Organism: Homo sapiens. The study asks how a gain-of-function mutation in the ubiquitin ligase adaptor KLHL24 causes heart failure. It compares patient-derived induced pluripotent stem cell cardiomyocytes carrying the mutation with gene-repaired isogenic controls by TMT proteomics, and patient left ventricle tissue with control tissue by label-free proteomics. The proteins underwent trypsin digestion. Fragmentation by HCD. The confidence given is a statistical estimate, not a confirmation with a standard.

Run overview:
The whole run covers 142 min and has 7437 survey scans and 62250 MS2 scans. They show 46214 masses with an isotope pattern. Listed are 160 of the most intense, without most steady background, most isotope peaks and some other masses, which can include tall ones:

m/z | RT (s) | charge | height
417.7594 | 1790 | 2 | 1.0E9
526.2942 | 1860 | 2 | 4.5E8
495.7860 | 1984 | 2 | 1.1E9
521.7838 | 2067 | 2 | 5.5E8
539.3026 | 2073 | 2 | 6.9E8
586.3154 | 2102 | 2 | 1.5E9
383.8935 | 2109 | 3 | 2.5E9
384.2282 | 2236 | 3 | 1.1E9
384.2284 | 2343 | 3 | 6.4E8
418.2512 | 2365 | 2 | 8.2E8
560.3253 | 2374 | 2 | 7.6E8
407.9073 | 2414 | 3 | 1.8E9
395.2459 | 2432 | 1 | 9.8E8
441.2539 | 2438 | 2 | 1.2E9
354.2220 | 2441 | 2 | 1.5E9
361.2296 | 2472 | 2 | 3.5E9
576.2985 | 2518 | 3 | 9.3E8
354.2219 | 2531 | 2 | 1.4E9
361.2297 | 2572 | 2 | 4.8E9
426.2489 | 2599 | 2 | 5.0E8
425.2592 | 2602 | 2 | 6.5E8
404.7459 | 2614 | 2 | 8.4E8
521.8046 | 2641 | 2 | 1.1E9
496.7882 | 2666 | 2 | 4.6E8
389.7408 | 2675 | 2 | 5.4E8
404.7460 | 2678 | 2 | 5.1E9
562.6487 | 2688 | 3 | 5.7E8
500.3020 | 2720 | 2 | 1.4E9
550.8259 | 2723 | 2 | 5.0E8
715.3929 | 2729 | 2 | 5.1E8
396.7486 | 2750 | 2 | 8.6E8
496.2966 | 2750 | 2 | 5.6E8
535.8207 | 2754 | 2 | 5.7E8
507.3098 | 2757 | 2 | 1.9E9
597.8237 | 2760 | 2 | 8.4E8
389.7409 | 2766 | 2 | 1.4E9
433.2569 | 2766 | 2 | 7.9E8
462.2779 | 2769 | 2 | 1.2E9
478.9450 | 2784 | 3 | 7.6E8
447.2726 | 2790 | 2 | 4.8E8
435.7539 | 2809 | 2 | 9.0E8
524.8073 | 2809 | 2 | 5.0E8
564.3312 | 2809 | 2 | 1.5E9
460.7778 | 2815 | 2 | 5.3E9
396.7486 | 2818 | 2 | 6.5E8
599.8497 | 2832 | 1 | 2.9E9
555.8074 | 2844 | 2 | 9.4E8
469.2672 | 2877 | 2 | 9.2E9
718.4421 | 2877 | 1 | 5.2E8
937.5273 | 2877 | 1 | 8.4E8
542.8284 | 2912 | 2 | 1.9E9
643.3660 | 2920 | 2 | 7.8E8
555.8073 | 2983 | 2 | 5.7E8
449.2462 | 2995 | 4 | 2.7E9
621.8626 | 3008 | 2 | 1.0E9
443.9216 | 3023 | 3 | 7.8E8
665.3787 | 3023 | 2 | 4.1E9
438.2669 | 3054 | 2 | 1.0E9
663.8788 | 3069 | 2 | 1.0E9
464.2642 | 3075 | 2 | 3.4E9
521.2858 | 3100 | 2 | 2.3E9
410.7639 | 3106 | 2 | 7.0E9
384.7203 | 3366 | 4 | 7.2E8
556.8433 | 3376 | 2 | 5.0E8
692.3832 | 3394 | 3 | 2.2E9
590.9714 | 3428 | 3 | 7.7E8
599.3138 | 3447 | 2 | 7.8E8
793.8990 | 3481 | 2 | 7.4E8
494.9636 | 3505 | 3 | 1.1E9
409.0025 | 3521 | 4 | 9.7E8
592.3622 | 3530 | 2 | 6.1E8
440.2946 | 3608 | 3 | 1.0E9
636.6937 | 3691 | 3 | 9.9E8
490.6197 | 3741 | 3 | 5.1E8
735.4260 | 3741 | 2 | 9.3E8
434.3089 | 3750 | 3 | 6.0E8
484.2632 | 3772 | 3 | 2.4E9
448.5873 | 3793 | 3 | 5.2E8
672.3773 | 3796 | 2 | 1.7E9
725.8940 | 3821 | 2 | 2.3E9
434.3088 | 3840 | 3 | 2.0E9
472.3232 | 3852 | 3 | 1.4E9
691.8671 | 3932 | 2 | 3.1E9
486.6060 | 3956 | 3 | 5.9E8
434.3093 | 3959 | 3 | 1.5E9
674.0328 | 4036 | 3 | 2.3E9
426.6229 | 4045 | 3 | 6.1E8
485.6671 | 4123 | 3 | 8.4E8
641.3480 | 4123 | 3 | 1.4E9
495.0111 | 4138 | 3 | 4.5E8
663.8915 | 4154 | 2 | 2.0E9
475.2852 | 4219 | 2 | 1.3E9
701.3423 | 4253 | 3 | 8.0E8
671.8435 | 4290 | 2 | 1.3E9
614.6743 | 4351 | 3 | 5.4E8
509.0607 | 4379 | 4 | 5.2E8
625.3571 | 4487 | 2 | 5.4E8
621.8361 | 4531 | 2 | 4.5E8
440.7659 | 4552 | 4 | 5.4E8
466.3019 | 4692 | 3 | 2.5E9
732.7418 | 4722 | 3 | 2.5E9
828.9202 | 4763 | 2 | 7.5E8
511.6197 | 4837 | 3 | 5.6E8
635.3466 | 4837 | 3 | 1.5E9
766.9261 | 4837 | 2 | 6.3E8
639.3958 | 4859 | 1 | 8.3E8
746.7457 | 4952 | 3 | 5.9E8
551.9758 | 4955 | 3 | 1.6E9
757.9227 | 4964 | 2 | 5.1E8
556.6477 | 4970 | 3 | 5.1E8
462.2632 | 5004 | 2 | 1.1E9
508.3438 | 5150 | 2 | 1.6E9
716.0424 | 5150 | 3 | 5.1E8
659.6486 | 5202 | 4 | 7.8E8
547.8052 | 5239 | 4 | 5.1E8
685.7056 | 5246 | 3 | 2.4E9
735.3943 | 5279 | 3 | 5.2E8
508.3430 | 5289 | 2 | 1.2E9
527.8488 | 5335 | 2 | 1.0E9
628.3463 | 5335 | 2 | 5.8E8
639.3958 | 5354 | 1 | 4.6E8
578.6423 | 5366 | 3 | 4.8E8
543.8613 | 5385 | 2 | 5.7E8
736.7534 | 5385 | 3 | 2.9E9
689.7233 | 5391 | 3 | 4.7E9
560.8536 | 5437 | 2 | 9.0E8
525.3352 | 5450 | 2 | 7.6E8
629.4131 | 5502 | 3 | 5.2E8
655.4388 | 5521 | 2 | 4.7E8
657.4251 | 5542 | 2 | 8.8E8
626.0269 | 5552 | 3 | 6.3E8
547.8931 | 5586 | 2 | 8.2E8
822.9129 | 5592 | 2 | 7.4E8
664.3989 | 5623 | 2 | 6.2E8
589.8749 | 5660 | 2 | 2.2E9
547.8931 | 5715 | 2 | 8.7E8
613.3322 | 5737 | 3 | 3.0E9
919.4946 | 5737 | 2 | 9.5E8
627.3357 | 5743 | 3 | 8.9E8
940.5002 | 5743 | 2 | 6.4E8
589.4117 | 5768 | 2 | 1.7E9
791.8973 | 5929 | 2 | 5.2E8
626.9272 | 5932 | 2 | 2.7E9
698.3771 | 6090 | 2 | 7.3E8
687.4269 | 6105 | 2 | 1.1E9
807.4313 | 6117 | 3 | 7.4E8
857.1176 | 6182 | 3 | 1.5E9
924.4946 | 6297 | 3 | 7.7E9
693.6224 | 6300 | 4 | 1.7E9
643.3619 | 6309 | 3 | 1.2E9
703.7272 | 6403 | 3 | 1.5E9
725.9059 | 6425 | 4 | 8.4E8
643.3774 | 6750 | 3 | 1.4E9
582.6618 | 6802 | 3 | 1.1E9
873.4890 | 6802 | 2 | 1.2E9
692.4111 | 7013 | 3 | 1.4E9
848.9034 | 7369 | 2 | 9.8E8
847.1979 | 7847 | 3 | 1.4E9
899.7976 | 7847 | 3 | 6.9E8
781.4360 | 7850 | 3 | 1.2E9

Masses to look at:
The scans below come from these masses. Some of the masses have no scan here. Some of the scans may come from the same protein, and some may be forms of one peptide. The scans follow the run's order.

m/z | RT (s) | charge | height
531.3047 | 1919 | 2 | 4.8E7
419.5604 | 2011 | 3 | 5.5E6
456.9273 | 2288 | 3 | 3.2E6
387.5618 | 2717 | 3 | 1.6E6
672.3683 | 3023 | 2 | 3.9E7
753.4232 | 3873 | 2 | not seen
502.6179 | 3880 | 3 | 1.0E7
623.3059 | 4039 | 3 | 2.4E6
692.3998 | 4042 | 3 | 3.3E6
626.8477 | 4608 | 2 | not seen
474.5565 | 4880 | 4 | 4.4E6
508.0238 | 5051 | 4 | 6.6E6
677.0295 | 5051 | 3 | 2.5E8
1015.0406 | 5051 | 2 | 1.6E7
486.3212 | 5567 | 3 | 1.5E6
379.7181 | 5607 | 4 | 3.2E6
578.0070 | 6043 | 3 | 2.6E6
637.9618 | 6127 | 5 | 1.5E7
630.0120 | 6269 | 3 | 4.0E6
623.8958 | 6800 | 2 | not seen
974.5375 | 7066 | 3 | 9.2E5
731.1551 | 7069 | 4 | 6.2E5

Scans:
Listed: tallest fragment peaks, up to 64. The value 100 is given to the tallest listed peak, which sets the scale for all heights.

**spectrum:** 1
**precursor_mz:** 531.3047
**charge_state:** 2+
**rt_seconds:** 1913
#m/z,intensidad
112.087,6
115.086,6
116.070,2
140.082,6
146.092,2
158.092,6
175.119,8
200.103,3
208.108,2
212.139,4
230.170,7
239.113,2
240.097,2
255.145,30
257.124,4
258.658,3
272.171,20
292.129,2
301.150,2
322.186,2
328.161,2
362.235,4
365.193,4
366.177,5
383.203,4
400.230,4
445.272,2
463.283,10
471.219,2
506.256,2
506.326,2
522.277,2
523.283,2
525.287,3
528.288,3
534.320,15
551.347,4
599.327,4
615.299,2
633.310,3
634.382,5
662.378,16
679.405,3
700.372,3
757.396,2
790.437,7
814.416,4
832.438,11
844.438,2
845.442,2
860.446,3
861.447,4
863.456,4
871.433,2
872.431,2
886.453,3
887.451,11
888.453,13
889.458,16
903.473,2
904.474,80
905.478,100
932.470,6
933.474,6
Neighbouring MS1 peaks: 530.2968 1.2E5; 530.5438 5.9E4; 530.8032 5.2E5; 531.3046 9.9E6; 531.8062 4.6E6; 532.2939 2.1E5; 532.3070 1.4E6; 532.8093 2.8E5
Ions assigned: 175.119 is y1+, 272.171 is y2+, 400.230 is y3+, 528.288 is y4+, 599.327 is y5+, 700.372 is y6+, 362.235 is b1+, 463.283 is b2+, 534.320 is b3+, 662.378 is b4+, 790.437 is b5+, 158.092 is y1-NH3+, 255.145 is y2-NH3+, 383.203 is y3-NH3+, 445.272 is b2-H2O+, 506.326 is a3+, 634.382 is a4+, 301.150 is internal-TAQ, 328.161 is internal-AQQ, 112.087 is imm. R-NH3
Possible peptides:
* [+304.2071]-GTAQQPR: secure
From: V-type proton ATPase 16 kDa proteolipid subunit c (ATP6V0C, P27449) (or a close relative)

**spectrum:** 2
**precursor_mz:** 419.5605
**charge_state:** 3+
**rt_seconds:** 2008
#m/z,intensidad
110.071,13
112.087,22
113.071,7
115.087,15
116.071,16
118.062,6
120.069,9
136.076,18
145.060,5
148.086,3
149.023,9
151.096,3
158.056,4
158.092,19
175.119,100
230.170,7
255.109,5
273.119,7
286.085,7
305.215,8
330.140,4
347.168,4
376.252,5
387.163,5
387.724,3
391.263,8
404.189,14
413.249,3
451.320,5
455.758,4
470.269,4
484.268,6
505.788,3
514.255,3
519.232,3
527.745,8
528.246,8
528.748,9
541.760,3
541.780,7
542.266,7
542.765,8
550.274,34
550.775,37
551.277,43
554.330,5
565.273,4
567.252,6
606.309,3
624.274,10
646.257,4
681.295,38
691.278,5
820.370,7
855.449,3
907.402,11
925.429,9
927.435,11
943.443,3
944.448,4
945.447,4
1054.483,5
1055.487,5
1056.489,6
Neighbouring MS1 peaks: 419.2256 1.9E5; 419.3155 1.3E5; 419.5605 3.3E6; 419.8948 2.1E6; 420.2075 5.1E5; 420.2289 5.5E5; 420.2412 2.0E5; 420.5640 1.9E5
Ions assigned: 175.119 is y1+, 347.168 is y3+, 404.189 is y4+, 567.252 is y5+, 624.274 is y6+, 681.295 is y7+, 455.758 is b6++, 484.268 is b7++, 541.780 is b8++, 158.092 is y1-NH3+, 273.119 is y2-NH3+, 330.140 is y3-NH3+, 387.163 is y4-NH3+, 112.087 is imm. R-NH3, 136.076 is imm. Y, 305.215 is tag ion
Possible peptides:
* [+304.2071]-SR[+28.0313]GGYGGDR: probable
From: TATA-binding protein-associated factor 2N (TAF15, Q92804)

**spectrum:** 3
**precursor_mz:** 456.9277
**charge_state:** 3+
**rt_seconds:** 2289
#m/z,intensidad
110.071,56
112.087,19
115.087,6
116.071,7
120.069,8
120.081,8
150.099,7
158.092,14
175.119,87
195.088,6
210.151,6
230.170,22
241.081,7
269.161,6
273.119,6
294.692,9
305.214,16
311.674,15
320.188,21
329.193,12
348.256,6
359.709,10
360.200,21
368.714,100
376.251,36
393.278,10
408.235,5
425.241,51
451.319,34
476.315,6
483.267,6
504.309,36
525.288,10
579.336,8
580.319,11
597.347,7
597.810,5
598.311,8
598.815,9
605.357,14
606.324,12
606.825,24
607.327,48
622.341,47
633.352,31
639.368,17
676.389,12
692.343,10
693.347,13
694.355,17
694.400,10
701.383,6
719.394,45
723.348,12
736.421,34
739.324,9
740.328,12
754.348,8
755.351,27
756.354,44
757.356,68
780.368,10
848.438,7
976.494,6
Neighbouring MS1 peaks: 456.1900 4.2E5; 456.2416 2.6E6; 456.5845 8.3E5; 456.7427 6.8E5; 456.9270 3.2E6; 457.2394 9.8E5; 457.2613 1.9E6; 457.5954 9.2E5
Ions assigned: 175.119 is y1+, 329.193 is y3+, 639.368 is y6+, 320.188 is y6++, 736.421 is y7+, 368.714 is y7++, 376.251 is b1+, 504.309 is b2+, 633.352 is b3+, 158.092 is y1-NH3+, 525.288 is y5-NH3+, 622.341 is y6-NH3+, 311.674 is y6-NH3++, 719.394 is y7-NH3+, 360.200 is y7-NH3++, 848.438 is y8-NH3+, 976.494 is y9-NH3+, 348.256 is a1+, 476.315 is a2+, 605.357 is a3+, 408.235 is internal-PPGR, 112.087 is imm. R-NH3, 305.214 is tag ion
Possible peptides:
* [+304.2071]-AQEPPGRGPR: secure
From: Growth/differentiation factor 6 (GDF6, Q6KF10)

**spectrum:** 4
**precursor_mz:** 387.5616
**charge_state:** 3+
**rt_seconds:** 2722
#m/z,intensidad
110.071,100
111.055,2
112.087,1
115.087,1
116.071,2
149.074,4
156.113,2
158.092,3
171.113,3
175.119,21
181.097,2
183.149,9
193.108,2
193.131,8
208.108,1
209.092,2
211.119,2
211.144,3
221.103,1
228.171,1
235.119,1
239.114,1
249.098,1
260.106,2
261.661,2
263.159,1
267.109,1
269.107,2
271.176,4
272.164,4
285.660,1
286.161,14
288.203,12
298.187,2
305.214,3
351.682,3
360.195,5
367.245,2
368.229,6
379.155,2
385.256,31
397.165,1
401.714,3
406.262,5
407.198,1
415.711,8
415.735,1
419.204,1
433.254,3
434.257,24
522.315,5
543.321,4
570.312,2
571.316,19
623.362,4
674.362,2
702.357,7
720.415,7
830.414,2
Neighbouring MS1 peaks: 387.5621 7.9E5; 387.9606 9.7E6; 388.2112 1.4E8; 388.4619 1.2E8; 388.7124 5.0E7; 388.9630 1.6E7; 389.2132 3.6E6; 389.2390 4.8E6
Ions assigned: 175.119 is y1+, 288.203 is y2+, 385.256 is y3+, 193.131 is y3++, 571.316 is y5+, 286.161 is y5++, 434.257 is b1+, 158.092 is y1-NH3+, 271.176 is y2-NH3+, 367.245 is y3-H2O+, 368.229 is y3-NH3+, 406.262 is a1+, 112.087 is imm. R-NH3, 305.214 is tag ion
Possible peptides:
* [+304.2071]-ERGEPIR: probable
From: Pre-mRNA-splicing factor 18 (PRPF18, Q99633)

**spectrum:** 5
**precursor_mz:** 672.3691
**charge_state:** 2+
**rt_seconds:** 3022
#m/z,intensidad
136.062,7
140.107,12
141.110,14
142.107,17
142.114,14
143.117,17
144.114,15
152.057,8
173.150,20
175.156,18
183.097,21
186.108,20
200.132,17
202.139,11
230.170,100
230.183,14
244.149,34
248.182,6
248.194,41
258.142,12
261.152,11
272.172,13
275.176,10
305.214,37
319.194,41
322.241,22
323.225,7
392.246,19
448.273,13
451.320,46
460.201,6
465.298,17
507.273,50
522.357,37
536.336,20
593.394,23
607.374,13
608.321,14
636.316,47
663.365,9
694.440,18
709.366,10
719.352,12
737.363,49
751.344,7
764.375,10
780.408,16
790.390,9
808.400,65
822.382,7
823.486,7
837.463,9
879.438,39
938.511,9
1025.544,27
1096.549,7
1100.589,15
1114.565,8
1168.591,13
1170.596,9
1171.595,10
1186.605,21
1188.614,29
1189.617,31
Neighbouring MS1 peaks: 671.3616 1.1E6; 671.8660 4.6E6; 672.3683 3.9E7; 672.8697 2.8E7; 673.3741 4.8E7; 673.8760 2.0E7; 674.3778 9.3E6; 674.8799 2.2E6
Ions assigned: 451.320 is y1+, 522.357 is y2+, 593.394 is y3+, 837.463 is y5+, 507.273 is b2+, 636.316 is b3+, 751.344 is b4+, 822.382 is b5+, 392.246 is a1+, 608.321 is a3+, 663.365 is p-H2O++, 305.214 is tag ion
Possible peptides:
* [+304.2071]-DSEDAAK[+304.2071]: favoured
* [+304.2071]-SDEDAAK[+304.2071]: outside chance
From: Cullin-7 (CUL7, Q14999), if the peptide is right

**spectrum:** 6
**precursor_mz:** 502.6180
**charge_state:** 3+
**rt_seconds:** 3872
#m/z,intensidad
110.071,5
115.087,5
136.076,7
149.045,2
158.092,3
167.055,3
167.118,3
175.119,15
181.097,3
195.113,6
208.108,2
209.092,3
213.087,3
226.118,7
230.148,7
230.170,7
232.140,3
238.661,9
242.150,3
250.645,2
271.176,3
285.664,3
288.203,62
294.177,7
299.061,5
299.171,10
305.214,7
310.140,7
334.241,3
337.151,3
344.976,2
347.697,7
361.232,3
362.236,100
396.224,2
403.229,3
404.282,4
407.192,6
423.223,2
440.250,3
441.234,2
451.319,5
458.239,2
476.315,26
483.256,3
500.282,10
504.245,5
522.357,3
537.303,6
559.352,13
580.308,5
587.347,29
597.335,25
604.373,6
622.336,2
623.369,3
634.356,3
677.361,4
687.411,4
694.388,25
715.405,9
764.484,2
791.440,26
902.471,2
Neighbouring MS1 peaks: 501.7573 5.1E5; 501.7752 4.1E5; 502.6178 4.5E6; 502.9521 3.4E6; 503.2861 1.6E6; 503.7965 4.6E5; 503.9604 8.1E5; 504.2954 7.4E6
Ions assigned: 175.119 is y1+, 288.203 is y2+, 403.229 is y3+, 500.282 is y4+, 250.645 is y4++, 597.335 is y5+, 299.171 is y5++, 694.388 is y6+, 347.697 is y6++, 791.440 is y7+, 396.224 is y7++, 362.236 is b1+, 587.347 is b3+, 715.405 is b4+, 158.092 is y1-NH3+, 271.176 is y2-NH3+, 483.256 is y4-NH3+, 580.308 is y5-NH3+, 677.361 is y6-NH3+, 902.471 is y8-NH3+, 334.241 is a1+, 559.352 is a3+, 687.411 is a4+, 167.118 is internal-PP-CO, 195.113 is internal-PP, 213.087 is internal-PD, 226.118 is internal-PQ, 310.140 is internal-PPD, 407.192 is internal-PPPD, 423.223 is internal-PPDL, 504.245 is internal-PPPPD, 305.214 is tag ion
Possible peptides:
* [+304.2071]-GPQQPPPPDLR: secure
From: Growth/differentiation factor 6 (GDF6, Q6KF10)

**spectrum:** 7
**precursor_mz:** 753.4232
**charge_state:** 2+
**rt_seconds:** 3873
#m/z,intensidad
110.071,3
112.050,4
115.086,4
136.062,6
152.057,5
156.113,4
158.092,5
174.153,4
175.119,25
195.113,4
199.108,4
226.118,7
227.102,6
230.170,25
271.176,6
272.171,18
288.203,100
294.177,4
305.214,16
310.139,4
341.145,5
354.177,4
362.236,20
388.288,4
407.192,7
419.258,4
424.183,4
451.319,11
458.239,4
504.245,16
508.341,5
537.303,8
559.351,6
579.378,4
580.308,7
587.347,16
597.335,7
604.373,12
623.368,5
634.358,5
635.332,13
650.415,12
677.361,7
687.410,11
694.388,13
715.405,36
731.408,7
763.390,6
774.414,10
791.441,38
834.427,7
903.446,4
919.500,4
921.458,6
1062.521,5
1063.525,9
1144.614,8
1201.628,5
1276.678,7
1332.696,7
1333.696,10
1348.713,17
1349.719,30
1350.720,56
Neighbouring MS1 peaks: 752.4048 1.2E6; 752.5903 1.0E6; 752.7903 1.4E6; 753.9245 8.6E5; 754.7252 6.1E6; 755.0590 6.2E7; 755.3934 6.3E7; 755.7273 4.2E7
The same neutral mass as scan 6, at another charge and at about the same time. The peaks in common include that scan's b1+, b3+, b4+, y1+, y2+, y5+, y6+ and y7+.
Ions assigned: 175.119 is y1+, 288.203 is y2+, 597.335 is y5+, 694.388 is y6+, 791.441 is y7+, 919.500 is y8+, 1144.614 is y10+, 362.236 is b1+, 587.347 is b3+, 715.405 is b4+, 158.092 is y1-NH3+, 271.176 is y2-NH3+, 580.308 is y5-NH3+, 677.361 is y6-NH3+, 774.414 is y7-NH3+, 559.351 is a3+, 687.410 is a4+, 195.113 is internal-PP, 226.118 is internal-PQ, 310.139 is internal-PPD, 354.177 is internal-PQQ, 407.192 is internal-PPPD, 504.245 is internal-PPPPD, 305.214 is tag ion
Possible peptides:
* [+304.2071]-GPQQPPPPDLR: secure
From: Growth/differentiation factor 6 (GDF6, Q6KF10)

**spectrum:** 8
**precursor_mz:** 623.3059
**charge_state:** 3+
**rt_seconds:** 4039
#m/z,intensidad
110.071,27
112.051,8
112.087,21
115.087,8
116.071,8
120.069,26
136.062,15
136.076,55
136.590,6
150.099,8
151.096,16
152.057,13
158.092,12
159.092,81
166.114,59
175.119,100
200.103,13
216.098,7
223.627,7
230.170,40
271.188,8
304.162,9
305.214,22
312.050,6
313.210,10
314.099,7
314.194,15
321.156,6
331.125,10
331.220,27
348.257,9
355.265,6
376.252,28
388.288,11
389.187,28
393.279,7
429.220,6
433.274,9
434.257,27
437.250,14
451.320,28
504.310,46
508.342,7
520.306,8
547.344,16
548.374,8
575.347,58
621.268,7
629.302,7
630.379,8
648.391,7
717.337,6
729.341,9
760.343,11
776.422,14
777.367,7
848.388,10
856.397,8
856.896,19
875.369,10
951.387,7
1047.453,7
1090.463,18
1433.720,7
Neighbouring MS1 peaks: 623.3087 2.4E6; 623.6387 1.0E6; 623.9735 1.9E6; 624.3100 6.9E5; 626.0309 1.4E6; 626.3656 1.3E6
Ions assigned: 175.119 is y1+, 331.220 is y2+, 166.114 is y2++, 223.627 is y3++, 777.367 is y6+, 389.187 is y6++, 376.252 is b1+, 504.310 is b2+, 575.347 is b3+, 158.092 is y1-NH3+, 313.210 is y2-H2O+, 314.194 is y2-NH3+, 429.220 is y3-NH3+, 629.302 is y5-NH3+, 760.343 is y6-NH3+, 875.369 is y7-NH3+, 1090.463 is y9-NH3+, 348.257 is a1+, 200.103 is internal-QA, 216.098 is internal-SQ, 331.125 is internal-SQD, 112.087 is imm. R-NH3, 159.092 is imm. W, 305.214 is tag ion
Possible peptides:
* [+304.2071]-AQAWSQDMAEDRR: secure
From: Cullin-7 (CUL7, Q14999)

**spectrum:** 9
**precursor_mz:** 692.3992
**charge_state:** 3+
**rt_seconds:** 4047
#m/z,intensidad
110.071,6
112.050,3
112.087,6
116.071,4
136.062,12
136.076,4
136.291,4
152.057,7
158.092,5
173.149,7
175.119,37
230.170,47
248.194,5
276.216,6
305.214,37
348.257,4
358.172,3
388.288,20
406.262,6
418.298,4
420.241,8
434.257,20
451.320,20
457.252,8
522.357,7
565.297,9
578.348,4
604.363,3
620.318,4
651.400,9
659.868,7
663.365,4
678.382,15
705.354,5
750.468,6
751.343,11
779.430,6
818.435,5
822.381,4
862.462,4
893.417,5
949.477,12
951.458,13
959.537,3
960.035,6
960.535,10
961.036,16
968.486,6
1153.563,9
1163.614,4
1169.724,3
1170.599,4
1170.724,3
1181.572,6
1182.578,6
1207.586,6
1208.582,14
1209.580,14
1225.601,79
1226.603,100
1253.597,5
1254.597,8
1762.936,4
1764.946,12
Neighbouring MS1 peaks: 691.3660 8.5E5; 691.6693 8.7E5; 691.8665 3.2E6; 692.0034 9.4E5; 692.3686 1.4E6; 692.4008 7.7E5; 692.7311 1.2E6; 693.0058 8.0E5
Ions assigned: 451.320 is y1+, 522.357 is y2+, 651.400 is y3+, 750.468 is y4+, 420.241 is b1+, 751.343 is b4+, 822.381 is b5+, 893.417 is b6+, 663.365 is b7++, 305.214 is tag ion
Possible peptides:
* [+304.2071]-DSEDAAK[+304.2071]VEAK[+304.2071]: probable
From: Cullin-7 (CUL7, Q14999)
Looks chimeric with: [+304.2071]-EMLTTQAER, charge 2, m/z 691.87; its peaks: 175.119 is y1+, 565.297 is b2+, 678.382 is b3+, 705.354 is y6+, 779.430 is b4+, 818.435 is y7+, 949.477 is y8+

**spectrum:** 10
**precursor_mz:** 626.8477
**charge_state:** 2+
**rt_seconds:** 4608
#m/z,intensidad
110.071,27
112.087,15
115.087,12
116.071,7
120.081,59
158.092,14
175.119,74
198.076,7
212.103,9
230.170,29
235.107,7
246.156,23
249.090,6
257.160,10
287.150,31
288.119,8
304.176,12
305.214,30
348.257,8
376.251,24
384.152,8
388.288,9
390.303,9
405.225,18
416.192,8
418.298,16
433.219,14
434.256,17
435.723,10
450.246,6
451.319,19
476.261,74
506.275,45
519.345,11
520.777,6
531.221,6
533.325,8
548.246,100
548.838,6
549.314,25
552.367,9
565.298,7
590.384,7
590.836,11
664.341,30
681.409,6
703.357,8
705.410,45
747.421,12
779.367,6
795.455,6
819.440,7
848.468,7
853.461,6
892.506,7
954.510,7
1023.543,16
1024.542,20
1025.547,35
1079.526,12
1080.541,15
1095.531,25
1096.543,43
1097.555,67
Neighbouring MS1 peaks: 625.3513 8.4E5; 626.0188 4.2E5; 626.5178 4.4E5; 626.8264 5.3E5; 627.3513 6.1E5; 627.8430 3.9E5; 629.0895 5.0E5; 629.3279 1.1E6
Ions assigned: 175.119 is y1+, 405.225 is y3+, 506.275 is y4+, 819.440 is y7+, 434.256 is b1+, 533.325 is b2+, 747.421 is b4+, 848.468 is b5+, 158.092 is y1-NH3+, 257.160 is y2-NH3+, 112.087 is imm. R-NH3, 305.214 is tag ion
Possible peptides:
* [+304.2071]-EVVDTMVR: secure
From: Protein argonaute-4 (AGO4, Q9HCK5)

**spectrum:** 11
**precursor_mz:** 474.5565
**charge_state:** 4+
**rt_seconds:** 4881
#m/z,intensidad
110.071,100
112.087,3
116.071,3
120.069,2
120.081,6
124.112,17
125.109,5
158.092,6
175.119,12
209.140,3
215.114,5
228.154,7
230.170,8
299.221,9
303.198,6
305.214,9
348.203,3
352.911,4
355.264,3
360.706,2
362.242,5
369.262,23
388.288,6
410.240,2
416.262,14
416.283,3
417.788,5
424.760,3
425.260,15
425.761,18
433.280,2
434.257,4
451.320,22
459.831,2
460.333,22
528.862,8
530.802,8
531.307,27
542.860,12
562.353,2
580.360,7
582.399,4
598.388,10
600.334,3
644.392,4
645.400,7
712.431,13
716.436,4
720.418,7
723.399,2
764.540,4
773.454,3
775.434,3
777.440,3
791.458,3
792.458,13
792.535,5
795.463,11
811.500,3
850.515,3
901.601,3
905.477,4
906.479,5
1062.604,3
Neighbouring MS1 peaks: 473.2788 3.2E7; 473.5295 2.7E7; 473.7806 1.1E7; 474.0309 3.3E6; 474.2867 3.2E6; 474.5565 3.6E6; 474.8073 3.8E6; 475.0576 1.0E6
Ions assigned: 451.320 is y1+, 598.388 is y2+, 712.431 is y3+, 811.500 is y4+, 369.262 is b1++, 417.788 is b2++, 542.860 is b4++, 362.242 is b4+++, 433.280 is b6+++, 348.203 is y3-NH3++, 110.071 is imm. H, 120.081 is imm. F, 305.214 is tag ion
Possible peptides:
* [+304.2071]-K[+304.2071]PLHVNFK[+304.2071]: secure
From: Growth/differentiation factor 6 (GDF6, Q6KF10)

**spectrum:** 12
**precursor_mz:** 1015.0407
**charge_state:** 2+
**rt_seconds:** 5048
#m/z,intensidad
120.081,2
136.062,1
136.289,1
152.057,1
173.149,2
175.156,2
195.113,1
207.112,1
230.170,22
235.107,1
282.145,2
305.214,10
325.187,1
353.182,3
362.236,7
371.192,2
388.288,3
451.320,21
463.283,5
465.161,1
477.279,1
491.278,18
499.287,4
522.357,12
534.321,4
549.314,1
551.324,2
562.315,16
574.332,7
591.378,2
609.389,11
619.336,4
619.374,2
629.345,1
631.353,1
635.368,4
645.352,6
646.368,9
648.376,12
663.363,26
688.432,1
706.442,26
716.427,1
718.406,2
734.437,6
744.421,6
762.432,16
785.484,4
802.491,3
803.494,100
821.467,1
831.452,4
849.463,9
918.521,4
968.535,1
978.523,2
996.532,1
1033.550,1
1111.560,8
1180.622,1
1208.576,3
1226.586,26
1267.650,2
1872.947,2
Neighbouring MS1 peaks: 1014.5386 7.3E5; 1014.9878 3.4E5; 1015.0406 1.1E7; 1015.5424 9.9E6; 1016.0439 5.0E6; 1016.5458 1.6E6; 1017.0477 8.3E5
Ions assigned: 451.320 is y1+, 522.357 is y2+, 609.389 is y3+, 706.442 is y4+, 803.494 is y5+, 918.521 is y6+, 1033.550 is y7+, 1180.622 is y8+, 1267.650 is y9+, 362.236 is b1+, 491.278 is b2+, 562.315 is b3+, 663.363 is b4+, 762.432 is b5+, 849.463 is b6+, 996.532 is b7+, 1111.560 is b8+, 1226.586 is b9+, 591.378 is y3-H2O+, 688.432 is y4-H2O+, 785.484 is y5-H2O+, 645.352 is b4-H2O+, 744.421 is b5-H2O+, 831.452 is b6-H2O+, 978.523 is b7-H2O+, 1208.576 is b9-H2O+, 463.283 is a2+, 534.321 is a3+, 635.368 is a4+, 734.437 is a5+, 821.467 is a6+, 968.535 is a7+, 195.113 is internal-PP, 207.112 is internal-SF-CO, 235.107 is internal-SF, 282.145 is internal-PPS, 353.182 is internal-PPSA, 465.161 is internal-SFDD, 120.081 is imm. F, 305.214 is tag ion
Possible peptides:
* [+304.2071]-GEATVSFDDPPSAK[+304.2071]: secure
From: TATA-binding protein-associated factor 2N (TAF15, Q92804) (or a close relative)

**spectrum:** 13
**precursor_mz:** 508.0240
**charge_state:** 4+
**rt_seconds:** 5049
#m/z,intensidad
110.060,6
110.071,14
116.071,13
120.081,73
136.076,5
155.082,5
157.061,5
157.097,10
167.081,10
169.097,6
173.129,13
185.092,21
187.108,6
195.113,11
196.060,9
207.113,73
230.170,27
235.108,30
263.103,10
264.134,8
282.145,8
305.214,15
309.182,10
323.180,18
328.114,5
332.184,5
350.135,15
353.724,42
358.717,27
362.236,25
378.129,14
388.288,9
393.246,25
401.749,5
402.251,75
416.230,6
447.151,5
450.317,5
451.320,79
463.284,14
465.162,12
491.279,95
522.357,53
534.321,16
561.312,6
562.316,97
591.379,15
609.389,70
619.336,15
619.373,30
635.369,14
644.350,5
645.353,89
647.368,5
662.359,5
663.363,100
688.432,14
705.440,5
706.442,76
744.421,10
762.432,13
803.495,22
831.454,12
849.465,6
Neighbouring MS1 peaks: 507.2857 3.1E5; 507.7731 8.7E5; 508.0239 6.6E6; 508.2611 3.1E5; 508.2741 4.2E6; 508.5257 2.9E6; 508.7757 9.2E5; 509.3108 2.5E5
The same neutral mass as scan 12, at another charge and at about the same time. Recurring here: that scan's b4+, b5+, b6+, y1+, y2+, y3+, y4+ and y5+.
Ions assigned: 451.320 is y1+, 522.357 is y2+, 609.389 is y3+, 706.442 is y4+, 353.724 is y4++, 803.495 is y5+, 402.251 is y5++, 362.236 is b1+, 491.279 is b2+, 562.316 is b3+, 663.363 is b4+, 762.432 is b5+, 849.465 is b6+, 591.379 is y3-H2O+, 688.432 is y4-H2O+, 393.246 is y5-H2O++, 645.353 is b4-H2O+, 744.421 is b5-H2O+, 831.454 is b6-H2O+, 463.284 is a2+, 534.321 is a3+, 635.369 is a4+, 157.097 is internal-PS-CO, 167.081 is internal-PS-H2O, 169.097 is internal-VS-H2O, 185.092 is internal-PS, 187.108 is internal-VS, 195.113 is internal-PP, 207.113 is internal-SF-CO, 235.108 is internal-SF, 263.103 is internal-FD, 264.134 is internal-PPS-H2O, 282.145 is internal-PPS, 328.114 is internal-DDP, 350.135 is internal-SFD, 378.129 is internal-FDD, 465.162 is internal-SFDD, 120.081 is imm. F, 305.214 is tag ion
Possible peptides:
* [+304.2071]-GEATVSFDDPPSAK[+304.2071]: secure
From: TATA-binding protein-associated factor 2N (TAF15, Q92804) (or a close relative)

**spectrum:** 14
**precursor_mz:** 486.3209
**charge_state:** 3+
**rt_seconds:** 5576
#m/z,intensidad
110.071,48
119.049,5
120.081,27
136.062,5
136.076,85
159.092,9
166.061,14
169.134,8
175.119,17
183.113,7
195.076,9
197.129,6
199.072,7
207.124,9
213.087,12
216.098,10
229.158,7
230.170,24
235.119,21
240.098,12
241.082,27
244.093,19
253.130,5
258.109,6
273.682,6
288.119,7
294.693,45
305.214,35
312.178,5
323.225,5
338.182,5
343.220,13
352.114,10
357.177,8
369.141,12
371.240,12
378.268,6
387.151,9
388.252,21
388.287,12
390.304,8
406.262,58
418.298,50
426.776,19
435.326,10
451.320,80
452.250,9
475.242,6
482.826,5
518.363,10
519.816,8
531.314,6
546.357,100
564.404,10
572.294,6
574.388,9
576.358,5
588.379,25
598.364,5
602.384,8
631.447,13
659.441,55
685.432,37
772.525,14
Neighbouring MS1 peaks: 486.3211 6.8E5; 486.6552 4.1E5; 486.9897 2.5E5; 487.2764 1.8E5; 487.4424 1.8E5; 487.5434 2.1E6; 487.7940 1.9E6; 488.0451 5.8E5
Ions assigned: 451.320 is y1+, 588.379 is y2+, 294.693 is y2++, 685.432 is y3+, 343.220 is y3++, 418.298 is b1+, 546.357 is b2+, 659.441 is b3+, 772.525 is b4+, 390.304 is a1+, 518.363 is a2+, 631.447 is a3+, 207.124 is internal-PH-CO, 235.119 is internal-PH, 110.071 is imm. H, 305.214 is tag ion
Possible peptides:
* [+304.2071]-LQLLPHK[+304.2071]: secure
From: Quinone oxidoreductase-like protein 1 (CRYZL1, O95825)

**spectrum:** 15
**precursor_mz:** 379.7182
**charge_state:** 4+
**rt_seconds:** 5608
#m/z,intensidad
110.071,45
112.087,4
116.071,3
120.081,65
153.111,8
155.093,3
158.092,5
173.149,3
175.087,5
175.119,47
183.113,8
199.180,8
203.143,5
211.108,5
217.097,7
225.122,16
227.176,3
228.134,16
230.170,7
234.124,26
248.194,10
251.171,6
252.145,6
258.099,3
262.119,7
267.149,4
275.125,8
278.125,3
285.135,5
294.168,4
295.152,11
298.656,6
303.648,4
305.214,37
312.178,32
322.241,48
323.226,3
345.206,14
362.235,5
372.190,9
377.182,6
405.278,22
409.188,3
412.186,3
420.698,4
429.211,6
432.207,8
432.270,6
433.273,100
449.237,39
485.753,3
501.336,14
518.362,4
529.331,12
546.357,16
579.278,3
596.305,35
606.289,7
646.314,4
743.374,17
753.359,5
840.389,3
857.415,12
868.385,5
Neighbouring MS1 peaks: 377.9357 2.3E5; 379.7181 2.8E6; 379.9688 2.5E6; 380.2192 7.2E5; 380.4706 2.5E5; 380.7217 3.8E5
Ions assigned: 175.119 is y1+, 312.178 is y2+, 449.237 is y3+, 225.122 is y3++, 596.305 is y4+, 298.656 is y4++, 743.374 is y5+, 372.190 is y5++, 857.415 is y6+, 429.211 is y6++, 485.753 is y7++, 433.273 is b1+, 546.357 is b2+, 158.092 is y1-NH3+, 294.168 is y2-H2O+, 295.152 is y2-NH3+, 432.207 is y3-NH3+, 579.278 is y4-NH3+, 840.389 is y6-NH3+, 420.698 is y6-NH3++, 529.331 is b2-NH3+, 405.278 is a1+, 518.362 is a2+, 199.180 is internal-IL-CO, 227.176 is internal-IL, 228.134 is internal-LN, 234.124 is internal-NF-CO, 262.119 is internal-NF, 275.125 is internal-HH, 285.135 is internal-FH, 409.188 is internal-NFF, 110.071 is imm. H, 112.087 is imm. R-NH3, 120.081 is imm. F, 305.214 is tag ion
Possible peptides:
* [+304.2071]-QILNFFHHR: secure
From: RAB7A-interacting MON1-CCZ1 complex subunit 1 (RIMOC1, A6NDU8)

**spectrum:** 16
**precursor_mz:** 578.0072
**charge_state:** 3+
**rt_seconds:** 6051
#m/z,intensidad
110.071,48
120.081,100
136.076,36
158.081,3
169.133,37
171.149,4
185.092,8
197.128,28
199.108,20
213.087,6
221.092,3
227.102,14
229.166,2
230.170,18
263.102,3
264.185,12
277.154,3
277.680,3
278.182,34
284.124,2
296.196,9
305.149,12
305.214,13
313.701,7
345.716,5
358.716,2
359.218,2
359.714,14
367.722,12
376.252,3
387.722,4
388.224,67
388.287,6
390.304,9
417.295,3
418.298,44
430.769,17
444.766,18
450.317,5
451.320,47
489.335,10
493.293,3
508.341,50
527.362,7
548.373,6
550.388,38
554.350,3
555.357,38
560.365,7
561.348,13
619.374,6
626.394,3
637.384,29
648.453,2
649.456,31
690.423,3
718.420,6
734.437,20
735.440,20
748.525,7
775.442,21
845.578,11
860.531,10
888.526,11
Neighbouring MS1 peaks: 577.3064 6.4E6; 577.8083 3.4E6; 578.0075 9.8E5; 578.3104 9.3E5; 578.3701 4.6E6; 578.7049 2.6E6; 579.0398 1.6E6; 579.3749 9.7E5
Ions assigned: 451.320 is y1+, 548.373 is y2+, 376.252 is b1+, 489.335 is b2+, 626.394 is b3+, 313.701 is b3++, 110.071 is imm. H, 120.081 is imm. F, 136.076 is imm. Y, 305.214 is tag ion
Possible peptides:
* [+304.2071]-ALHFYTFPK[+304.2071]: probable
From: THAP domain-containing protein 11 (THAP11, Q96EK4)
Looks chimeric with: [+304.2071]-LHYGLPVVVK[+304.2071], charge 3, m/z 578.37; its peaks: 550.388 is y2+, 555.357 is b2+, 649.456 is y3+, 718.420 is b3+, 748.525 is y4+, 775.442 is b4+, 845.578 is y5+, 888.526 is b5+

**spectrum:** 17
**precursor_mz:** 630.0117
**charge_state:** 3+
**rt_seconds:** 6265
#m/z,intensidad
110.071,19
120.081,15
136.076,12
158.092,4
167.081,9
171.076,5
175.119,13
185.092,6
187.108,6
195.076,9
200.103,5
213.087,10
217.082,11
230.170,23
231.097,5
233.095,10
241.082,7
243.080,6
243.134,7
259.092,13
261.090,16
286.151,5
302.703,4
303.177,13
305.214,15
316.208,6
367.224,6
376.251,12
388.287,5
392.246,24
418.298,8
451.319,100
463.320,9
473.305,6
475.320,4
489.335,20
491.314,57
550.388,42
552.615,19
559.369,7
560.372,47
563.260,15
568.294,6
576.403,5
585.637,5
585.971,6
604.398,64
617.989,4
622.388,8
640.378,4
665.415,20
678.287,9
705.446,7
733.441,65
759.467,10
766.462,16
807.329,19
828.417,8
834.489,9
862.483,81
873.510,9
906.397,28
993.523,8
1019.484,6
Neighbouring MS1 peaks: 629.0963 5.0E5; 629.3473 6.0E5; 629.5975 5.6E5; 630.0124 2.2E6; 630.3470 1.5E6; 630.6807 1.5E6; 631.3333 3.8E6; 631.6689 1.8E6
Ions assigned: 451.319 is y1+, 550.388 is y2+, 665.415 is y3+, 766.462 is y4+, 392.246 is b1+, 491.314 is b2+, 604.398 is b3+, 733.441 is b4+, 862.483 is b5+, 993.523 is b6+, 473.305 is b2-H2O+, 463.320 is a2+, 576.403 is a3+, 705.446 is a4+, 834.489 is a5+, 213.087 is internal-ET-H2O, 217.082 is internal-TD, 231.097 is internal-ET, 233.095 is internal-EM-CO, 241.082 is internal-EE-H2O, 243.080 is internal-EM-H2O, 243.134 is internal-LE, 259.092 is internal-EE, 261.090 is internal-EM, 305.214 is tag ion
Possible peptides:
* [+304.2071]-SVLEEMETDVK[+304.2071]: secure
From: Cullin-7 (CUL7, Q14999)

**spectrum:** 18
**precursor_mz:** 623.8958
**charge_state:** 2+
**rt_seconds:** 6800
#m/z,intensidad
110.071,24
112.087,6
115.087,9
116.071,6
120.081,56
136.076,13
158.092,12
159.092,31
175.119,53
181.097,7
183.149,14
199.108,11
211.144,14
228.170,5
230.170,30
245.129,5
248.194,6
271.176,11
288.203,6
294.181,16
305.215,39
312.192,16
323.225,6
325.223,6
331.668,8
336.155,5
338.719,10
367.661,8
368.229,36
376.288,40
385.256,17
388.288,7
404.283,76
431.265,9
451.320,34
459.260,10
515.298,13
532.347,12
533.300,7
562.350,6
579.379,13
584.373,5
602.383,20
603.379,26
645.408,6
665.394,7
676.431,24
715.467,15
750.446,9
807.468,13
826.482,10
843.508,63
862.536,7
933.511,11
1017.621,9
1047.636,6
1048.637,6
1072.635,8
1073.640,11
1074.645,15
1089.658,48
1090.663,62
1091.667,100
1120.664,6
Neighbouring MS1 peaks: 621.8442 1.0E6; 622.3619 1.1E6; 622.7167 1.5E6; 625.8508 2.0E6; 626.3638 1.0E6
Ions assigned: 175.119 is y1+, 288.203 is y2+, 385.256 is y3+, 645.408 is y5+, 843.508 is y7+, 404.283 is b1+, 602.383 is b3+, 715.467 is b4+, 862.536 is b5+, 158.092 is y1-NH3+, 271.176 is y2-NH3+, 368.229 is y3-NH3+, 515.298 is y4-NH3+, 826.482 is y7-NH3+, 584.373 is b3-H2O+, 376.288 is a1+, 294.181 is internal-PTI-H2O, 312.192 is internal-PTI, 459.260 is internal-PTIF, 112.087 is imm. R-NH3, 120.081 is imm. F, 305.215 is tag ion
Possible peptides:
* [+304.2071]-VPTIFPLR: secure
From: THAP domain-containing protein 11 (THAP11, Q96EK4)
Looks chimeric with: [+304.2071]-VQAFGWSLPQK[+304.2071], charge 3, m/z 623.70; its peaks: 451.320 is y1+, 579.379 is y2+, 603.379 is b3+, 676.431 is y3+, 750.446 is b4+, 807.468 is b5+

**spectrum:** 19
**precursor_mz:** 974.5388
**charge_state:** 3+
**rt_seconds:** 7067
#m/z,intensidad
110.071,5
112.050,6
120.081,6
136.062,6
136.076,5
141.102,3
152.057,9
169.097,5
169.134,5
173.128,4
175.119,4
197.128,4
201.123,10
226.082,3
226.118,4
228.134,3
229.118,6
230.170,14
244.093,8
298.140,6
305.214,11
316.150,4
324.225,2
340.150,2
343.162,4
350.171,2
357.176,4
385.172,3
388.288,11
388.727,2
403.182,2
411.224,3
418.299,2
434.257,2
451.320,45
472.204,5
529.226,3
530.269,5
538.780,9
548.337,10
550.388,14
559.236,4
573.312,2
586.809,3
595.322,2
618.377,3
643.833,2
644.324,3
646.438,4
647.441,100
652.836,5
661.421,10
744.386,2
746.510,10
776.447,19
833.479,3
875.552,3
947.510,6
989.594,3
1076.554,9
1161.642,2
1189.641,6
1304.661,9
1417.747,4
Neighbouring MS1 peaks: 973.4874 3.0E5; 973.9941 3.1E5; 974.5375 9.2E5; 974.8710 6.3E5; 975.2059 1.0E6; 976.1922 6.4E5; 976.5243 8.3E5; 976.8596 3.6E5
Ions assigned: 451.320 is y1+, 550.388 is y2+, 647.441 is y3+, 324.225 is y3++, 746.510 is y4+, 875.552 is y5+, 989.594 is y6+, 548.337 is b2+, 661.421 is b3+, 776.447 is b4+, 388.727 is b4++, 947.510 is b6+, 1076.554 is b7+, 538.780 is b7++, 1189.641 is b8+, 595.322 is b8++, 1304.661 is b9+, 652.836 is b9++, 1417.747 is b10+, 530.269 is b7-NH3++, 586.809 is b8-NH3++, 643.833 is b9-H2O++, 644.324 is b9-NH3++, 744.386 is b11-NH3++, 1161.642 is a8+, 169.134 is internal-VP-CO, 173.128 is internal-LS-CO, 197.128 is internal-VP, 201.123 is internal-LS, 226.082 is internal-NE-H2O, 228.134 is internal-LN, 229.118 is internal-LD, 244.093 is internal-NE, 298.140 is internal-DLS-H2O, 316.150 is internal-DLS, 343.162 is internal-DLN, 357.176 is internal-NEL, 403.182 is internal-SLSD, 472.204 is internal-NELD, 305.214 is tag ion
Possible peptides:
* DK[+304.2071]LDGNELDLSLSDLNEVPVK[+304.2071]: secure
From: Leucine-rich repeat-containing protein 59 (LRRC59, Q96AG4)

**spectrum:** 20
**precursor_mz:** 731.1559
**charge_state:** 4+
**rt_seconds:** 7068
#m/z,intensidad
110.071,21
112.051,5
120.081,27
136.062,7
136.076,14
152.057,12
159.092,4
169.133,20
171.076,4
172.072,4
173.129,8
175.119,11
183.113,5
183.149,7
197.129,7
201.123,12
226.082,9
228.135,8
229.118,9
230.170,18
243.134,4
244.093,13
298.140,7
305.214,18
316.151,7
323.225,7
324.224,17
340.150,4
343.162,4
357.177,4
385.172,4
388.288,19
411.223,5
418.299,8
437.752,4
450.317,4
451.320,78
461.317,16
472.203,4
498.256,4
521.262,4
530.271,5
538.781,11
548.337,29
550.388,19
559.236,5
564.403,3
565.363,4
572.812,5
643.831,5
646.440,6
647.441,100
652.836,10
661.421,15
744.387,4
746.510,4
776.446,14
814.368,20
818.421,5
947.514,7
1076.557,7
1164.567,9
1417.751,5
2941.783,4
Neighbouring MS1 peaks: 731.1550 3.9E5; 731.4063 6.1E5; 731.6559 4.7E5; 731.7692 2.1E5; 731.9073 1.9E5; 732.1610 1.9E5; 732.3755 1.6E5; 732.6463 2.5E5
The same neutral mass as scan 19, in a different charge state and at about the same time. The peaks in common include that scan's b7++, b9++, b10+, y1+, y2+, y3+, y3++ and y4+.
Ions assigned: 451.320 is y1+, 550.388 is y2+, 647.441 is y3+, 324.224 is y3++, 746.510 is y4+, 548.337 is b2+, 661.421 is b3+, 776.446 is b4+, 947.514 is b6+, 1076.557 is b7+, 538.781 is b7++, 652.836 is b9++, 1417.751 is b10+, 530.271 is b7-NH3++, 643.831 is b9-H2O++, 744.387 is b11-NH3++, 169.133 is internal-VP-CO, 172.072 is internal-GN, 173.129 is internal-LS-CO, 183.113 is internal-LS-H2O, 197.129 is internal-VP, 201.123 is internal-LS, 226.082 is internal-NE-H2O, 228.135 is internal-LN, 229.118 is internal-LD, 243.134 is internal-EL, 244.093 is internal-NE, 298.140 is internal-DLS-H2O, 316.151 is internal-DLS, 343.162 is internal-DLN, 357.177 is internal-NEL, 472.203 is internal-NELD, 305.214 is tag ion
Possible peptides:
* DK[+304.2071]LDGNELDLSLSDLNEVPVK[+304.2071]: secure
From: Leucine-rich repeat-containing protein 59 (LRRC59, Q96AG4)

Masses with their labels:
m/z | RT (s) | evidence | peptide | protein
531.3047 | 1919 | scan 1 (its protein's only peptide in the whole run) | [+304.2071]-GTAQQPR | ATP6V0C (or a close relative) (rests on one peptide)
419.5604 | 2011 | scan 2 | [+304.2071]-SR[+28.0313]GGYGGDR | TAF15
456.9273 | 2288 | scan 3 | [+304.2071]-AQEPPGRGPR | GDF6
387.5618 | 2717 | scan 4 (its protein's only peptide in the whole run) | [+304.2071]-ERGEPIR | PRPF18 (rests on one peptide)
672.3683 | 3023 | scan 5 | [+304.2071]-DSEDAAK[+304.2071] (uncertain) | CUL7, if the peptide is right
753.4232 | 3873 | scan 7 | [+304.2071]-GPQQPPPPDLR | GDF6
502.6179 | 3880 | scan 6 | [+304.2071]-GPQQPPPPDLR | GDF6
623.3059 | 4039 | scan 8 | [+304.2071]-AQAWSQDMAEDRR | CUL7
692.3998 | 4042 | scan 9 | [+304.2071]-DSEDAAK[+304.2071]VEAK[+304.2071] | CUL7
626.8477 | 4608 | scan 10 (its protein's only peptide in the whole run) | [+304.2071]-EVVDTMVR | AGO4 (rests on one peptide)
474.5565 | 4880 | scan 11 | [+304.2071]-K[+304.2071]PLHVNFK[+304.2071] | GDF6
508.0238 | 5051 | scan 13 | [+304.2071]-GEATVSFDDPPSAK[+304.2071] | TAF15 (or a close relative)
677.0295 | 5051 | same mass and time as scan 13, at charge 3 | [+304.2071]-GEATVSFDDPPSAK[+304.2071] | TAF15 (or a close relative)
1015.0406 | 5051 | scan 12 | [+304.2071]-GEATVSFDDPPSAK[+304.2071] | TAF15 (or a close relative)
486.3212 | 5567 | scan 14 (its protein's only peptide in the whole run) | [+304.2071]-LQLLPHK[+304.2071] | CRYZL1 (rests on one peptide)
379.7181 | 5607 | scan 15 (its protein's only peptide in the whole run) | [+304.2071]-QILNFFHHR | RIMOC1 (rests on one peptide)
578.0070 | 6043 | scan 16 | [+304.2071]-ALHFYTFPK[+304.2071] | THAP11
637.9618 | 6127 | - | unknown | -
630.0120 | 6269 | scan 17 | [+304.2071]-SVLEEMETDVK[+304.2071] | CUL7
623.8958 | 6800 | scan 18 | [+304.2071]-VPTIFPLR | THAP11
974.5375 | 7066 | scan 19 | DK[+304.2071]LDGNELDLSLSDLNEVPVK[+304.2071] | LRRC59
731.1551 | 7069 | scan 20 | DK[+304.2071]LDGNELDLSLSDLNEVPVK[+304.2071] | LRRC59

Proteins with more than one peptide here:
- Scans 2, 12 and 13: 2 peptides of TATA-binding protein-associated factor 2N (TAF15, Q92804). These scans cover residues 284-297 and 527-535 of its 592 residues. 1 of the peptides could also come from a close relative.
- Scans 3, 6, 7 and 11: 3 peptides of Growth/differentiation factor 6 (GDF6, Q6KF10). These scans cover residues 82-91, 251-261 and 357-364 of its 455 residues.
- Scans 8, 9 and 17: 3 peptides of Cullin-7 (CUL7, Q14999). These scans cover residues 105-115, 600-610 and 993-1005 of its 1698 residues. Scan 5 may belong here too.
- Scans 16 and 18: 2 peptides of THAP domain-containing protein 11 (THAP11, Q96EK4). These scans cover residues 20-28 and 76-83 of its 314 residues.